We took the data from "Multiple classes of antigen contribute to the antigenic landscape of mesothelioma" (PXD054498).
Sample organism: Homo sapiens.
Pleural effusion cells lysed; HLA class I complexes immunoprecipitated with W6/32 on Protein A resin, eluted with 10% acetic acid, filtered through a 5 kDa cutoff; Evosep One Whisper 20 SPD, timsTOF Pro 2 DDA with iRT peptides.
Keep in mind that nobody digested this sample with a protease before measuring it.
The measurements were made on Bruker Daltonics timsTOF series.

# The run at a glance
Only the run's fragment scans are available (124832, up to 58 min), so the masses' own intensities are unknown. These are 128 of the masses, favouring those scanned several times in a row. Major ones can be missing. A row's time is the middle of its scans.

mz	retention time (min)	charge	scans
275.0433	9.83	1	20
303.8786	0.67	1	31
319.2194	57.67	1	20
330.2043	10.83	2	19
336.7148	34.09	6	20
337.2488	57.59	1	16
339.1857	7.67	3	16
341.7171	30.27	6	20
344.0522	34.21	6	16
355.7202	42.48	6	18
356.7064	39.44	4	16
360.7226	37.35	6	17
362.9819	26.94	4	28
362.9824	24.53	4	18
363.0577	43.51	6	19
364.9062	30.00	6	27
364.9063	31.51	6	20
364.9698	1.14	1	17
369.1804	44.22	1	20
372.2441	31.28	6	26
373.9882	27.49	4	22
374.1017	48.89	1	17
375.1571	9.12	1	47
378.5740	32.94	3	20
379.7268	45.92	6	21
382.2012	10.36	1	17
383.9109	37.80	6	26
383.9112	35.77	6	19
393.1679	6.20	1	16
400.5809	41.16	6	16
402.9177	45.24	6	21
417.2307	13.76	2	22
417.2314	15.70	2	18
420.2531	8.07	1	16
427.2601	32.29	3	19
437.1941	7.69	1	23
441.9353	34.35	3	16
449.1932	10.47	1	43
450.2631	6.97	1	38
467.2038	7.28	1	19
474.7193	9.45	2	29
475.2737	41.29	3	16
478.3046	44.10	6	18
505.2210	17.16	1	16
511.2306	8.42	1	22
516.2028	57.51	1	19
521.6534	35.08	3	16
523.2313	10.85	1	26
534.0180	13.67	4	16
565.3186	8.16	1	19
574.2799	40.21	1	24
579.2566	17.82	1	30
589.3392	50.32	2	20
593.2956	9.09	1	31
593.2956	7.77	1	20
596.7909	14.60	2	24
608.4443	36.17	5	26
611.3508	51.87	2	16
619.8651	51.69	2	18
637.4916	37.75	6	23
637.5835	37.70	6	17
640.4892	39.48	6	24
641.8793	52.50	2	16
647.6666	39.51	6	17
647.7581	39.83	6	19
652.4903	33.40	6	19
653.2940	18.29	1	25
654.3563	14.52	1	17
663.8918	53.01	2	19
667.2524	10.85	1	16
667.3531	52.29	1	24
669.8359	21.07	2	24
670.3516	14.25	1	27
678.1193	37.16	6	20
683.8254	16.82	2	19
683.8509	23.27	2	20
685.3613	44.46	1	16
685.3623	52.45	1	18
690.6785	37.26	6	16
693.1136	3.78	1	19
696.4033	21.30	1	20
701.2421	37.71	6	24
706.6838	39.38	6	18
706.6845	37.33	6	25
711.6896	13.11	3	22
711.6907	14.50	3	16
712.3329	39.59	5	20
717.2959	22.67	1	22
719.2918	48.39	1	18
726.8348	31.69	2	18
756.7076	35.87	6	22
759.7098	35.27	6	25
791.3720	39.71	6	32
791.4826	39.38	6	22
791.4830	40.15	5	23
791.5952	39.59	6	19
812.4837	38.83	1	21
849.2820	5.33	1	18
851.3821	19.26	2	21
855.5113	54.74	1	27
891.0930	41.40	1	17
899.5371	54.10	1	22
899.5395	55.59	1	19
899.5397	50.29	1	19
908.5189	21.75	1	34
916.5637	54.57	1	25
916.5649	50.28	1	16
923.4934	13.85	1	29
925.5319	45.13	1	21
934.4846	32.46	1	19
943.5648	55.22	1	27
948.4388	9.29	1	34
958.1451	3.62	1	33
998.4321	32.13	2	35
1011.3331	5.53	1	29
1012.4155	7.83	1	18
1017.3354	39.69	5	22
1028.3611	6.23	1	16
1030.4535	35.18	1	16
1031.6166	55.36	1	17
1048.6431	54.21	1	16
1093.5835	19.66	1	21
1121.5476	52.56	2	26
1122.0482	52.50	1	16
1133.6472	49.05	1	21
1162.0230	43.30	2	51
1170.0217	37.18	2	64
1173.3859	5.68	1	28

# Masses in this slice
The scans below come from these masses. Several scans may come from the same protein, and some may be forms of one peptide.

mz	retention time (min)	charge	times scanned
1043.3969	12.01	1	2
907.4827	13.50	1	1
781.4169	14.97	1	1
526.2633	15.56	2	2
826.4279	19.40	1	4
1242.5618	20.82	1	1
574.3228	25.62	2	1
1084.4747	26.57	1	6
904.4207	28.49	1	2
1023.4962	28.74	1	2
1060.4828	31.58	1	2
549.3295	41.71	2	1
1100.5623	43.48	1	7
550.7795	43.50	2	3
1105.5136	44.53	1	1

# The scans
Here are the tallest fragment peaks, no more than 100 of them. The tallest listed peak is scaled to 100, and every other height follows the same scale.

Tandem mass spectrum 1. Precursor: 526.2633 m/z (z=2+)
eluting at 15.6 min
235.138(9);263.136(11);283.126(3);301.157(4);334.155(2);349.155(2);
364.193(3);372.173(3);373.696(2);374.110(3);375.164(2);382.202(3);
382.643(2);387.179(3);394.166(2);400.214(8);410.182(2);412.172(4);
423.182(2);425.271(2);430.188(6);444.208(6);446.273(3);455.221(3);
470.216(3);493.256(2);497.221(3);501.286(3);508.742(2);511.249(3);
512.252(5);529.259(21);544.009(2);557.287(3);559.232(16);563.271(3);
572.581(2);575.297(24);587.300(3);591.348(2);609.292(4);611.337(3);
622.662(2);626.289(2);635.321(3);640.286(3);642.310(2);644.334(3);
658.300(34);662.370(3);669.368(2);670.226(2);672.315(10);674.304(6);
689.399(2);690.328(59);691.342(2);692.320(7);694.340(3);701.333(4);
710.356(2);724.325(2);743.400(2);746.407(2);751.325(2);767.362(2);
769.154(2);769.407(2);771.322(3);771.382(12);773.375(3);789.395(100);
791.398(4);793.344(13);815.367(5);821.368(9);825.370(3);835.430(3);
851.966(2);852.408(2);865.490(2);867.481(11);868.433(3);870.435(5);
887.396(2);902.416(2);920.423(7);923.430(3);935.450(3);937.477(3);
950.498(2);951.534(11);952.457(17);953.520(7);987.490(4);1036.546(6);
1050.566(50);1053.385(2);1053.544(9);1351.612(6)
Assignments: y5 at 575.297, y6 at 690.328, y7 at 789.395, y8 at 952.457, b2 at 263.136, b6 at 662.370, b7 at 791.398, b8 at 920.423, y3-H2O at 372.173, y5-H2O at 557.287, y6-H2O at 672.315, y7-H2O at 771.382, y8-NH3 at 935.450, b6-H2O at 644.334, b7-H2O at 773.375, b7-H2O^2 at 387.179, b8-H2O at 902.416, a2 at 235.138, internal VDGK at 400.214, internal DGKE at 430.188, internal GKEE at 444.208, y6 M+1 at 691.342
Proposed peptide: VYVDGKEEI 99%
Protein: Fas apoptotic inhibitory molecule 1 (FAIM, Q9NVQ4)

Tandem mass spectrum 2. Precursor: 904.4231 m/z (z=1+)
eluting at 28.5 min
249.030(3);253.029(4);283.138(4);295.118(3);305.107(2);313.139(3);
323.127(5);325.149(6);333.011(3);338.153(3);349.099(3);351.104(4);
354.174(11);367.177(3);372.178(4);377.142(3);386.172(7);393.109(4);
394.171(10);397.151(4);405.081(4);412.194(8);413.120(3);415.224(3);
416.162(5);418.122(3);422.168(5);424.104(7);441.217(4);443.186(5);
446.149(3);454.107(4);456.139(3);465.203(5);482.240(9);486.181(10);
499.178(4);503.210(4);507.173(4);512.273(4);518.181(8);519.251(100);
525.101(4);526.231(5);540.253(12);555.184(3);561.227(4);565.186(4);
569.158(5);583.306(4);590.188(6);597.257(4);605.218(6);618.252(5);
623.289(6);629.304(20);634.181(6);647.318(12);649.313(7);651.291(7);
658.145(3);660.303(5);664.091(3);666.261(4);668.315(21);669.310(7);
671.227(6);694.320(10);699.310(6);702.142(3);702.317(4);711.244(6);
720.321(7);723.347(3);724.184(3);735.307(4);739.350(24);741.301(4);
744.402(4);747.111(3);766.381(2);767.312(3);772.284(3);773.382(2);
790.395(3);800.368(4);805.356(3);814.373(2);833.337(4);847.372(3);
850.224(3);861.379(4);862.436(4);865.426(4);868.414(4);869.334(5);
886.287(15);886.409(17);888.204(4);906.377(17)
Assignments: y6 at 519.251, y7 at 647.318, b3 at 386.172, b5 at 540.253, b6 at 597.257, b7 at 668.315, b8 at 739.350, b4-H2O at 465.203, b7-NH3 at 651.291, p-H2O at 886.409, internal QPG at 283.138, internal AQPG at 354.174, b7 M+1 at 669.310
Proposed peptide: WAQPGGAAF 99%
Protein: Prostacyclin receptor (PTGIR, P43119)

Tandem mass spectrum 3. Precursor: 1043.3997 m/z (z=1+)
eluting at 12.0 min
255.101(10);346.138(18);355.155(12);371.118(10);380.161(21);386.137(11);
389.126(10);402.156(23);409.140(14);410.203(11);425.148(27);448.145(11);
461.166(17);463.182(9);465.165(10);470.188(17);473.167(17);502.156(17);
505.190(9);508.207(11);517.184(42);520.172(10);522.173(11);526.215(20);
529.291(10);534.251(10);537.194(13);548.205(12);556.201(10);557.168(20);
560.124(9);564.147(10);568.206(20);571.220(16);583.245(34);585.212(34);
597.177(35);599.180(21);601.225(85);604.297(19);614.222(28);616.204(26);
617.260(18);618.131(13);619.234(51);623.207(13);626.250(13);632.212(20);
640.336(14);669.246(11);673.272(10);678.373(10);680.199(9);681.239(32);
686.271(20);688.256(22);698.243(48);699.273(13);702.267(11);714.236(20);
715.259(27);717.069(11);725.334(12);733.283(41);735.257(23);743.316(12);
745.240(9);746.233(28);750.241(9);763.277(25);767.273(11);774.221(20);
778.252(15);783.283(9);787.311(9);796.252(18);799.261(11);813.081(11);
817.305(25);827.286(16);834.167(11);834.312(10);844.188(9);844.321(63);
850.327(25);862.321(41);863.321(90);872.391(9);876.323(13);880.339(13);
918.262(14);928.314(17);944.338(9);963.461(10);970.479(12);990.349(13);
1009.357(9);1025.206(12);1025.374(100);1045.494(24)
Assignments: y4 at 526.215, y5 at 583.245, y6 at 698.243, y8 at 944.338, b3 at 346.138, b4 at 461.166, b6 at 619.234, b7 at 733.283, b8 at 862.321, y4-H2O at 508.207, y6-NH3 at 681.239, y7-NH3 at 796.252, b6-H2O at 601.225, b7-H2O at 715.259, b8-H2O at 844.321, p-H2O at 1025.374, internal DDGT at 389.126, internal GTNE at 402.156
Proposed peptide: VMDDGTNEY 99%
Protein: Pecanex-like protein 1 (PCNX1, Q96RV3)

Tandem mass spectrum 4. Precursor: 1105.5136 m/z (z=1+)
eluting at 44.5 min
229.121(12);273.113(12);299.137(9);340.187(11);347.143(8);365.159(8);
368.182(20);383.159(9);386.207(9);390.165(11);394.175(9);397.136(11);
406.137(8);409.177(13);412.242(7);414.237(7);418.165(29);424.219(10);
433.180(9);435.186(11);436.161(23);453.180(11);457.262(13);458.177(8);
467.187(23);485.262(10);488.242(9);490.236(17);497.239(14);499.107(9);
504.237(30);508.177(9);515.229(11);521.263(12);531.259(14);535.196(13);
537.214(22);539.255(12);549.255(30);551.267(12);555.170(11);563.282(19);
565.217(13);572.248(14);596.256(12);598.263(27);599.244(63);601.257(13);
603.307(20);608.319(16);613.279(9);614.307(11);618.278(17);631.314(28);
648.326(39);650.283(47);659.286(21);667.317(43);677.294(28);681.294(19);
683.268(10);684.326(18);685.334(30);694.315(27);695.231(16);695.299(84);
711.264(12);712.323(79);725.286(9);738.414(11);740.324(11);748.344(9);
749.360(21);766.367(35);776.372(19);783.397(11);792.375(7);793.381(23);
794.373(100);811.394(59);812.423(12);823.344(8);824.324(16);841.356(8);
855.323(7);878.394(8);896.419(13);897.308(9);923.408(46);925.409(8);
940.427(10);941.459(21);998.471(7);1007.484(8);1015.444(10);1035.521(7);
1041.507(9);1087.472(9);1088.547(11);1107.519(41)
Assignments: y5 at 608.319, b5 at 599.244, b6 at 712.323, b7 at 811.394, b8 at 940.427, y8-NH3 at 925.409, b6-H2O at 694.315, b6-NH3 at 695.299, b7-H2O at 793.381, b7-NH3 at 794.373, b8-NH3 at 923.408, a2 at 299.137, a6 at 684.326, a7 at 783.397, p-H2O at 1087.472, internal GNT at 273.113
Proposed peptide: YYGNTLVEF 99%
Protein: Olfactomedin-like protein 2B (OLFML2B, Q68BL8)

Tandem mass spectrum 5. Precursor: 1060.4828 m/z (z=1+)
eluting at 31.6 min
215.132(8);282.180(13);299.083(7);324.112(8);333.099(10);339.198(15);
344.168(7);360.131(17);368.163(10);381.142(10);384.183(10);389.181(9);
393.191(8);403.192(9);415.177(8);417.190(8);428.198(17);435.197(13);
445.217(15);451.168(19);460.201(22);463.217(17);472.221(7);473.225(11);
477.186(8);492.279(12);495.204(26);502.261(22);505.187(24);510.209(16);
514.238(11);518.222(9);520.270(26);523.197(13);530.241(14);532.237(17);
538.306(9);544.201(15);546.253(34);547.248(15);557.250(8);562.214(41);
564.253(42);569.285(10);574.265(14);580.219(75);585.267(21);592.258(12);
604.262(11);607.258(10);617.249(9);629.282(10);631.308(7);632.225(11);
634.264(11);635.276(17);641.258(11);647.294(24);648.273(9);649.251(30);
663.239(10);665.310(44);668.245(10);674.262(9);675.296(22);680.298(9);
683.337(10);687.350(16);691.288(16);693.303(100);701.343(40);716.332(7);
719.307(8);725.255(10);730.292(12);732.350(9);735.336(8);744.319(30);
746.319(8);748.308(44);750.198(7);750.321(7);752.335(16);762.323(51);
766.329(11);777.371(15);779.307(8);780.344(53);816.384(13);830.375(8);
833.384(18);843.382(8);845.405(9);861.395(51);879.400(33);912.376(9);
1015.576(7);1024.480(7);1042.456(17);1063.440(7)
Assignments: y6 at 701.343, y7 at 830.375, b3 at 360.131, b4 at 523.197, b5 at 580.219, b6 at 693.303, b8 at 879.400, y5-H2O at 520.270, y6-H2O at 683.337, b4-H2O at 505.187, b5-H2O at 562.214, b6-H2O at 675.296, b7-H2O at 762.323, b8-H2O at 861.395, a4 at 495.204, a6 at 665.310, p-H2O at 1042.456, internal EYGL at 463.217
Proposed peptide: ETEYGLSVY 99%
Protein: DNA replication licensing factor MCM3 (MCM3, P25205)

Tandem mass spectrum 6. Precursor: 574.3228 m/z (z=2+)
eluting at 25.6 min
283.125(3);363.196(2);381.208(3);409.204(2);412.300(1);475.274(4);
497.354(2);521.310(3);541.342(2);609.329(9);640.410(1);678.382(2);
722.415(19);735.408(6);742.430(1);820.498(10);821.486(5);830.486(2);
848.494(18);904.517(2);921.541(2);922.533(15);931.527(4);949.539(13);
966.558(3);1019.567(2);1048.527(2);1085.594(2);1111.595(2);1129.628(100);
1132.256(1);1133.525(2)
Assignments: y2 at 283.125, y5 at 609.329, y6 at 722.415, y7 at 821.486, y8 at 922.533, y9 at 1019.567, b9 at 966.558, y8-H2O at 904.517, b4-NH3 at 409.204, b5-H2O at 521.310, b6-NH3 at 678.382, b7-NH3 at 735.408, b8-NH3 at 848.494, b9-NH3 at 949.539, b9-NH3^2 at 475.274
Proposed peptide: QPTVIRGITY 99%
Protein: Olfactomedin-like protein 2B (OLFML2B, Q68BL8)

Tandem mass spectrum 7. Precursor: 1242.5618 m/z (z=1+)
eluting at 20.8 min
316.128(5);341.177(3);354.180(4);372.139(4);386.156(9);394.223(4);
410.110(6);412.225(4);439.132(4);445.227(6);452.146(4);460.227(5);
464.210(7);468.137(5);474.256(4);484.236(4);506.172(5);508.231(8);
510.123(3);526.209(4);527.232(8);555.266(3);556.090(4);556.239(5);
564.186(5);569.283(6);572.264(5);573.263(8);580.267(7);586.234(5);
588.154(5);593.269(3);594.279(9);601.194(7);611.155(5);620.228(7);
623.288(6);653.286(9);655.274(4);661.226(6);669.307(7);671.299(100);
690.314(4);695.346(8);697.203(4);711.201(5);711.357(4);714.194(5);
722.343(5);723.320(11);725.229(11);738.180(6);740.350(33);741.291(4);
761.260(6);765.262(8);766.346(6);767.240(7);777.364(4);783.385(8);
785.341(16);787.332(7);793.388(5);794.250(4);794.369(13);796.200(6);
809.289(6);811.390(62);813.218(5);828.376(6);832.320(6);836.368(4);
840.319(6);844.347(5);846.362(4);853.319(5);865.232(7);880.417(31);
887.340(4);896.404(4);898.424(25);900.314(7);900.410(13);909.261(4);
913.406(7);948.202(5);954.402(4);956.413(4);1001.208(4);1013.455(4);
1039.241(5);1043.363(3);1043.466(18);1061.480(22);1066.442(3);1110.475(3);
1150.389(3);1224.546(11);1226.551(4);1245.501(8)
Assignments: y6 at 671.299, y7 at 785.341, y8 at 913.406, b5 at 572.264, b6 at 669.307, b7 at 740.350, b8 at 811.390, b9 at 898.424, b10 at 1061.480, y5-H2O at 556.239, y6-H2O at 653.286, b7-H2O at 722.343, b7-NH3 at 723.320, b8-H2O at 793.388, b8-NH3 at 794.369, b9-H2O at 880.417, b10-H2O at 1043.466, a8 at 783.385, p-H2O at 1224.546, internal NPAA at 354.180
Proposed peptide: LSEQNPAASYY 99%
Protein: F-BAR domain only protein 2 (FCHO2, Q0JRZ9)

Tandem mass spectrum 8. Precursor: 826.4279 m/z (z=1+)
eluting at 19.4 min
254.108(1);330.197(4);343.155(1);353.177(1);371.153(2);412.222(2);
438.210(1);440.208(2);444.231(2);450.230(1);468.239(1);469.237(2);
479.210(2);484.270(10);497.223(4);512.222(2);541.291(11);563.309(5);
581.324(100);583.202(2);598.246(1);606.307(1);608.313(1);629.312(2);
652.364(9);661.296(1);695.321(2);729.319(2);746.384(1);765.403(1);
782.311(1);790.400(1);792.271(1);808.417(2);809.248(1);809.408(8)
Assignments: y3 at 330.197, y5 at 484.270, y6 at 581.324, y7 at 652.364, b4 at 343.155, b5 at 440.208, b6 at 497.223, b8 at 695.321, y6-H2O at 563.309, b6-H2O at 479.210, a6 at 469.237, p-H2O at 808.417, p-NH3 at 809.408, internal SAPP at 353.177, internal PPGPT at 450.230
Proposed peptide: SSAPPGPTL 90% or SASPPGPTL 10%
Another sequence also explains some of the peaks.
Protein: Ubiquitin carboxyl-terminal hydrolase MINDY-1 (MINDY1, Q8N5J2)

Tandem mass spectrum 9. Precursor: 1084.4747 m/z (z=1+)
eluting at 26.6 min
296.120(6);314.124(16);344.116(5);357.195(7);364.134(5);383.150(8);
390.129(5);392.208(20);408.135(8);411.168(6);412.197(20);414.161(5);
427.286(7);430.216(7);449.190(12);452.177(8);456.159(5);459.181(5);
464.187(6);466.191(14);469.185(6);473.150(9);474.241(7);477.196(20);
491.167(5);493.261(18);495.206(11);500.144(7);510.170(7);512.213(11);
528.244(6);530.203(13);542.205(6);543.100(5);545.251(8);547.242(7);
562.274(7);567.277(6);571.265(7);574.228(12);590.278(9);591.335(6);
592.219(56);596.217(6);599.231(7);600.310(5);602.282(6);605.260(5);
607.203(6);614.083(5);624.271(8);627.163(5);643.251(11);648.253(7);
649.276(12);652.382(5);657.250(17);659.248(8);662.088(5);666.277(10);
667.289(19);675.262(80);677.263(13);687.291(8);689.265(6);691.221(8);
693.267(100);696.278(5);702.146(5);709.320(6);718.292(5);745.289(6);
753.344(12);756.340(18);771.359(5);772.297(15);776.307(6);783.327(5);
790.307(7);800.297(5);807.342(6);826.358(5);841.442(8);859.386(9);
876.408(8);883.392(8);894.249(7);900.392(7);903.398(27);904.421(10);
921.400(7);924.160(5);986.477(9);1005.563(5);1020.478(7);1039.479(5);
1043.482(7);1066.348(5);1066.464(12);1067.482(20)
Assignments: y3 at 392.208, y4 at 493.261, y6 at 771.359, y7 at 900.392, b3 at 314.124, b4 at 477.196, b5 at 592.219, b6 at 693.267, b7 at 790.307, b8 at 903.398, y5-H2O at 590.278, y6-H2O at 753.344, b4-H2O at 459.181, b6-H2O at 675.262, b7-H2O at 772.297, p-H2O at 1066.464, internal EYD-H2O at 390.129, internal EYD at 408.135
Proposed peptide: PSEYDTPLY 99%
Protein: Actin-histidine N-methyltransferase (SETD3, Q86TU7)

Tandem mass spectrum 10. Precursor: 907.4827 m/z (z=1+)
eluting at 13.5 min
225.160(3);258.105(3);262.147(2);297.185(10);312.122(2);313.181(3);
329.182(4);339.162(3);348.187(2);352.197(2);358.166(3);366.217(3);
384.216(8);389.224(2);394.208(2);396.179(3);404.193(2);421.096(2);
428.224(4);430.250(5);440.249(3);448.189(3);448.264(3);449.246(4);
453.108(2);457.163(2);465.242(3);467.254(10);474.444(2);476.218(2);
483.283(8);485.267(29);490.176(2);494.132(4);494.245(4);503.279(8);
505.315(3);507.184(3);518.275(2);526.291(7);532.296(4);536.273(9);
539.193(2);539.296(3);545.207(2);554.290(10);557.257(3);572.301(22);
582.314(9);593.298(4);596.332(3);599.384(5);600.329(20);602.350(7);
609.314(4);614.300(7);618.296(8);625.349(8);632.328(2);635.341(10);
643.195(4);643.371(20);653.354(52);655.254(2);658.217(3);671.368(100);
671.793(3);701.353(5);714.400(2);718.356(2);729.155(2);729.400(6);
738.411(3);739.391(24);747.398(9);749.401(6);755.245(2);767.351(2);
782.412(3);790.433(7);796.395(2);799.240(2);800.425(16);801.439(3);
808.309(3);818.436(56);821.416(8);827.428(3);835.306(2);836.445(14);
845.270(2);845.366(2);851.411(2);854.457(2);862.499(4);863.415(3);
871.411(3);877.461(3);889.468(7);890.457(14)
Assignments: y7 at 739.391, y8 at 836.445, b3 at 297.185, b4 at 384.216, b5 at 485.267, b6 at 572.301, b7 at 671.368, b8 at 818.436, y6-H2O at 593.298, b4-H2O at 366.217, b5-H2O at 467.254, b6-H2O at 554.290, b7-H2O at 653.354, b8-H2O at 800.425, a7 at 643.371, a8 at 790.433, p-H2O at 889.468, p-NH3 at 890.457, internal PKS at 313.181, internal PKSTSV at 600.329, b8-H2O M+1 at 801.439
Proposed peptide: APKSTSVFA 99%
Protein: Sushi domain-containing protein 6 (SUSD6, Q92537)

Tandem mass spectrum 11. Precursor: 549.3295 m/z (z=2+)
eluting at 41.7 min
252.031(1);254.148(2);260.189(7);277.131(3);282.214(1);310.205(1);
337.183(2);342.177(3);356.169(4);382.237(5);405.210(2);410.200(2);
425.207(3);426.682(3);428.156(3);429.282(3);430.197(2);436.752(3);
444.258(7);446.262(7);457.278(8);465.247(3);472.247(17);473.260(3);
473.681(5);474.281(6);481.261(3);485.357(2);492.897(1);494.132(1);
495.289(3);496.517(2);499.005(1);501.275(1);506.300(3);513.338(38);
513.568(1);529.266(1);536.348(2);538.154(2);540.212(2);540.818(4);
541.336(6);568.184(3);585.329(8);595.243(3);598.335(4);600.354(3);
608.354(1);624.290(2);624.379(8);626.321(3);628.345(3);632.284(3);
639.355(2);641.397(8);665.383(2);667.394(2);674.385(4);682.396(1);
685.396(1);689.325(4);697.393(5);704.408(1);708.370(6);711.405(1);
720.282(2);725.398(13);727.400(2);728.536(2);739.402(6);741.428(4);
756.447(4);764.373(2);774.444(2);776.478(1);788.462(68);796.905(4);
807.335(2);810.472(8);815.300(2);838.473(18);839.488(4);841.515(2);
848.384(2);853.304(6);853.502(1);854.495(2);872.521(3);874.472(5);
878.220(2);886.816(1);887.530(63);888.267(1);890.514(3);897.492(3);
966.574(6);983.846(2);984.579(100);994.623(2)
Assignments: y2 at 260.189, y5 at 513.338, y6 at 641.397, y7 at 788.462, y8 at 887.530, y8^2 at 444.258, y9 at 984.579, b3 at 310.205, b4 at 457.278, b5 at 585.329, b6 at 682.396, b7 at 739.402, b8 at 838.473, b9 at 966.574, y6-NH3 at 624.379, b6-NH3 at 665.383, a3 at 282.214, a4 at 429.282, a7 at 711.405, a8 at 810.472, p-NH3^2 at 540.818, internal PGV at 254.148, internal PGVK at 382.237, internal PVFQ at 472.247, internal PVFQPG at 626.321, b8 M+1 at 839.488
Proposed peptide: LPVFQPGVKL 90%
Protein: Exocyst complex component 7 (EXOC7, Q9UPT5)

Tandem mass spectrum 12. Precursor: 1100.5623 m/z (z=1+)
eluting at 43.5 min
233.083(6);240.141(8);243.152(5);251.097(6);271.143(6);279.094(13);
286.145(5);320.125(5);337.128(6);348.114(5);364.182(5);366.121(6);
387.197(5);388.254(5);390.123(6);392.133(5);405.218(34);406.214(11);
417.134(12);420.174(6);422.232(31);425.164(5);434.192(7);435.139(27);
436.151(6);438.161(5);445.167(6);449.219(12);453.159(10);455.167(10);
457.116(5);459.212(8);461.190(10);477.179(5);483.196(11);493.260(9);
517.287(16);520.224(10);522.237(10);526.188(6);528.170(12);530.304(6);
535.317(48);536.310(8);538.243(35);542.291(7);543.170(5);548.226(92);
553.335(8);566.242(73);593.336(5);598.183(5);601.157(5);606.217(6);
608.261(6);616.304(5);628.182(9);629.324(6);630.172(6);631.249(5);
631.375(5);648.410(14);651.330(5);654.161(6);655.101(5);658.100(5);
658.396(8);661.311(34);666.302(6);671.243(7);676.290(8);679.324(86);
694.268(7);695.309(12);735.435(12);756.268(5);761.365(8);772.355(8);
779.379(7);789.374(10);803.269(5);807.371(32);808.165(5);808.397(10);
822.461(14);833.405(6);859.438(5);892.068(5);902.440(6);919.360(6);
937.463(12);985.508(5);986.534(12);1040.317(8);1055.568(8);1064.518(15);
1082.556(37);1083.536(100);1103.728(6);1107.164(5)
Assignments: y3 at 422.232, y4 at 535.317, y5 at 648.410, y6 at 735.435, y7 at 822.461, y8 at 985.508, b2 at 279.094, b3 at 366.121, b4 at 453.159, b5 at 566.242, b6 at 679.324, b7 at 807.371, y5-NH3 at 631.375, b4-H2O at 435.139, b5-H2O at 548.226, b6-H2O at 661.311, b7-H2O at 789.374, a2 at 251.097, a4 at 425.164, a5 at 538.243, a6 at 651.330, a7 at 779.379, p-H2O at 1082.556, p-NH3 at 1083.536
Proposed peptide: DYSSILQKF 99%
Protein: Formin-binding protein 1 (FNBP1, Q96RU3)

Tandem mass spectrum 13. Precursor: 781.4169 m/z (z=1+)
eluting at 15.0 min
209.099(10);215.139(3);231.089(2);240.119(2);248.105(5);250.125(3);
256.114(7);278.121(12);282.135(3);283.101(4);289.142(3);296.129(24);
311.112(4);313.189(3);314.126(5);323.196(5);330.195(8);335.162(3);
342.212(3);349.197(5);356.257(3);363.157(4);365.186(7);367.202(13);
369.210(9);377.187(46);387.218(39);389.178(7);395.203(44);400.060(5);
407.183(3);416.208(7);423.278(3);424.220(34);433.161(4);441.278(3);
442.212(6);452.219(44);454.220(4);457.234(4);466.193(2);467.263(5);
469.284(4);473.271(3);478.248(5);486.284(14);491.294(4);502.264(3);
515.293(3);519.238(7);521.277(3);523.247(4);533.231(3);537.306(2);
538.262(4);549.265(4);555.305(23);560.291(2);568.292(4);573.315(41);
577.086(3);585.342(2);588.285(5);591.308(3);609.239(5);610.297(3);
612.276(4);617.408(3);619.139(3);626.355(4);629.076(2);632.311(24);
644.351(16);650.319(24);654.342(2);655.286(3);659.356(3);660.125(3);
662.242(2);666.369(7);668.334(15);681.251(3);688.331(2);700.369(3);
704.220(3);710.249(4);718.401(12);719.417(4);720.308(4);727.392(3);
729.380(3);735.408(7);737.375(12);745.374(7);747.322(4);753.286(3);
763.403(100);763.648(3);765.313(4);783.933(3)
Assignments: y3 at 330.195, y4 at 387.218, y5 at 486.284, y6 at 573.315, y7 at 644.351, b2 at 209.099, b3 at 296.129, b4 at 395.203, b5 at 452.219, b6 at 549.265, b7 at 650.319, y2-H2O at 215.139, y4-H2O at 369.210, y6-H2O at 555.305, y7-H2O at 626.355, b4-H2O at 377.187, b7-H2O at 632.311, a4 at 367.202, a5 at 424.220, a6 at 521.277, p-H2O at 763.403
Proposed peptide: HASVGPTL 99%
Protein: Olfactomedin-like protein 2B (OLFML2B, Q68BL8)

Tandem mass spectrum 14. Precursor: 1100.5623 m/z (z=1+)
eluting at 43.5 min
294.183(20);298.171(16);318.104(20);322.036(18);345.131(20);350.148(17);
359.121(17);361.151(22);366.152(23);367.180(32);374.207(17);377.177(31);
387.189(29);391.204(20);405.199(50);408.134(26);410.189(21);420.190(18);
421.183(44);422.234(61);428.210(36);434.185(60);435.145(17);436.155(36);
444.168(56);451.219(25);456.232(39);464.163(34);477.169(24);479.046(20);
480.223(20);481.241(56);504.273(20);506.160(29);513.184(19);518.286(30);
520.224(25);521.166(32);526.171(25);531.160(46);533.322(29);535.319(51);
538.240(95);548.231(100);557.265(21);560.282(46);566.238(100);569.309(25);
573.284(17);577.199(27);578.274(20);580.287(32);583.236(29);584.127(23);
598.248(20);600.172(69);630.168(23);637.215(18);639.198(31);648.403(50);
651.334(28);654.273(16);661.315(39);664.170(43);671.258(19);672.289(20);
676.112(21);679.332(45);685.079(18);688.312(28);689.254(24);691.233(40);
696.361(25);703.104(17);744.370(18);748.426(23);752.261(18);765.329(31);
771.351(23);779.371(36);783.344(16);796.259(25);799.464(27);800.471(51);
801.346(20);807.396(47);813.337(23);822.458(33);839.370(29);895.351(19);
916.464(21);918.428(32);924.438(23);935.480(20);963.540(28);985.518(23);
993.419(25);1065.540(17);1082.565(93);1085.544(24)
The same precursor as scan 12 and at about the same time. Recurring here: scan 12's b5, b6, y3, y4, y5, y7 and y8.
Assignments: y2 at 294.183, y3 at 422.234, y4 at 535.319, y5 at 648.403, y7 at 822.458, y8 at 985.518, b5 at 566.238, b6 at 679.332, b7 at 807.396, b8 at 935.480, y4-NH3 at 518.286, b4-H2O at 435.145, b5-H2O at 548.231, b6-H2O at 661.315, b8-NH3 at 918.428, a5 at 538.240, a6 at 651.334, p-H2O at 1082.565, internal YSSI at 451.219
Proposed peptide: DYSSILQKF 99%
Protein: Formin-binding protein 1 (FNBP1, Q96RU3)

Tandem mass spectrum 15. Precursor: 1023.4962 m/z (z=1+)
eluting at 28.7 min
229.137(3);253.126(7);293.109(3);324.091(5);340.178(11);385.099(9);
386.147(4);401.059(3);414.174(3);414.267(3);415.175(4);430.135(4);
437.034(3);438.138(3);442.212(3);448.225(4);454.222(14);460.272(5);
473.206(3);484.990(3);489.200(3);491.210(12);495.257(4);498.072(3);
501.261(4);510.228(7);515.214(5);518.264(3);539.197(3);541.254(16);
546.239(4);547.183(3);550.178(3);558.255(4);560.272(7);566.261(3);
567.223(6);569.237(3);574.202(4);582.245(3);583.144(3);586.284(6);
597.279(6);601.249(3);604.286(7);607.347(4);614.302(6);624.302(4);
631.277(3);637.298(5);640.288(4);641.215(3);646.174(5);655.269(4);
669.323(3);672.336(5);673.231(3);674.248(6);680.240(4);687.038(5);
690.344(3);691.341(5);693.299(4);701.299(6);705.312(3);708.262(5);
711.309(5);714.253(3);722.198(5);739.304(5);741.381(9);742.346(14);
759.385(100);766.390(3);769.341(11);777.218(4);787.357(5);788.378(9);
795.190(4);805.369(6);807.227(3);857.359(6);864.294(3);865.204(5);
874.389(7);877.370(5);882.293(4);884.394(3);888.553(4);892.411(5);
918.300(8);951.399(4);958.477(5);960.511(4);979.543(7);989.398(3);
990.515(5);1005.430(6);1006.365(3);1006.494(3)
Assignments: y7 at 759.385, b4 at 491.210, b5 at 604.286, b7 at 805.369, b8 at 892.411, y7-H2O at 741.381, y7-NH3 at 742.346, b4-H2O at 473.206, b5-H2O at 586.284, b6-NH3 at 701.299, b7-H2O at 787.357, b8-H2O at 874.389, internal PELN at 454.222, internal PELNS at 541.254
Proposed peptide: TYPELNSSI 99%
Protein: Vacuolar protein sorting-associated protein 26B (VPS26B, Q4G0F5)

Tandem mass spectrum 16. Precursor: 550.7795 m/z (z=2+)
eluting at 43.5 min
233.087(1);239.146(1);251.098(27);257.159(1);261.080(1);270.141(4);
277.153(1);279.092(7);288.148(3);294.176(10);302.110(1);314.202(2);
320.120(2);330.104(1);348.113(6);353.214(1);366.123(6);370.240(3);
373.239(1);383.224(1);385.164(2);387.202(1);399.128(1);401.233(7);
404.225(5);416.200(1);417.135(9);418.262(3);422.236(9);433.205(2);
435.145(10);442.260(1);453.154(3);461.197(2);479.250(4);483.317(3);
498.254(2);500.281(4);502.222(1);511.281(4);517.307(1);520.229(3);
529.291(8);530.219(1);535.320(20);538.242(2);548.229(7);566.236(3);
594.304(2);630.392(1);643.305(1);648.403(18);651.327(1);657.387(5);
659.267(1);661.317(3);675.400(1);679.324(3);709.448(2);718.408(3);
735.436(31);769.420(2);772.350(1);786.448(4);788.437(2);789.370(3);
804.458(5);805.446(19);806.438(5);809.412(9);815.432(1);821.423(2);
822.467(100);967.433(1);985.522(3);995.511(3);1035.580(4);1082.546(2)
The same neutral mass as scan 12, at another charge and at about the same time. Shared peaks include scan 12's b5, b6, y3, y4, y5, y6, y7 and y8.
Assignments: y2 at 294.176, y3 at 422.236, y4 at 535.320, y5 at 648.403, y6 at 735.436, y7 at 822.467, y8 at 985.522, b2 at 279.092, b3 at 366.123, b4 at 453.154, b5 at 566.236, b6 at 679.324, y2-NH3 at 277.153, y3-H2O at 404.225, y4-H2O at 517.307, y6-NH3 at 718.408, y7-H2O at 804.458, y7-NH3 at 805.446, b2-H2O at 261.080, b3-H2O at 348.113, b4-H2O at 435.145, b5-H2O at 548.229, b6-H2O at 661.317, b7-H2O at 789.370, a2 at 251.098, a5 at 538.242, a6 at 651.327, internal QK at 257.159, internal SSI-H2O at 270.141, internal SSI at 288.148, internal SIL at 314.202, internal LQK at 370.240, internal SSIL at 401.233, internal SILQ at 442.260, internal ILQK at 483.317, y7-NH3 M+1 at 806.438
Proposed peptide: DYSSILQKF 99%
Protein: Formin-binding protein 1 (FNBP1, Q96RU3)

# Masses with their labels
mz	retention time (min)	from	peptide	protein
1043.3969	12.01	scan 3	VMDDGTNEY	PCNX1
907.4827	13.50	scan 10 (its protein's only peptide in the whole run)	APKSTSVFA	SUSD6 (rests on one peptide)
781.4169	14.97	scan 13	HASVGPTL	OLFML2B
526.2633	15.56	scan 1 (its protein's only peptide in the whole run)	VYVDGKEEI	FAIM (rests on one peptide)
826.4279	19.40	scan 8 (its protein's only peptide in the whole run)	SSAPPGPTL	MINDY1 (rests on one peptide)
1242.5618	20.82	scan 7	LSEQNPAASYY	FCHO2
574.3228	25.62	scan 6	QPTVIRGITY	OLFML2B
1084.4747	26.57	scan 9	PSEYDTPLY	SETD3
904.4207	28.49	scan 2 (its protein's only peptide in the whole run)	WAQPGGAAF	PTGIR (rests on one peptide)
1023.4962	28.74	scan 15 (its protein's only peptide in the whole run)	TYPELNSSI	VPS26B (rests on one peptide)
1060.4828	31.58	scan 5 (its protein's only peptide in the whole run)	ETEYGLSVY	MCM3 (rests on one peptide)
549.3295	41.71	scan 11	LPVFQPGVKL	EXOC7
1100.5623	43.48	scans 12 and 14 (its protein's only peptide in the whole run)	DYSSILQKF	FNBP1 (rests on one peptide)
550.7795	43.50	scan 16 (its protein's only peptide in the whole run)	DYSSILQKF	FNBP1 (rests on one peptide)
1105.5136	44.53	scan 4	YYGNTLVEF	OLFML2B

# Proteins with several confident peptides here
- Scans 4, 6 and 13: 3 peptides of Olfactomedin-like protein 2B (OLFML2B, Q68BL8). These scans cover residues 292-301, 388-395 and 534-542 of its 750 residues.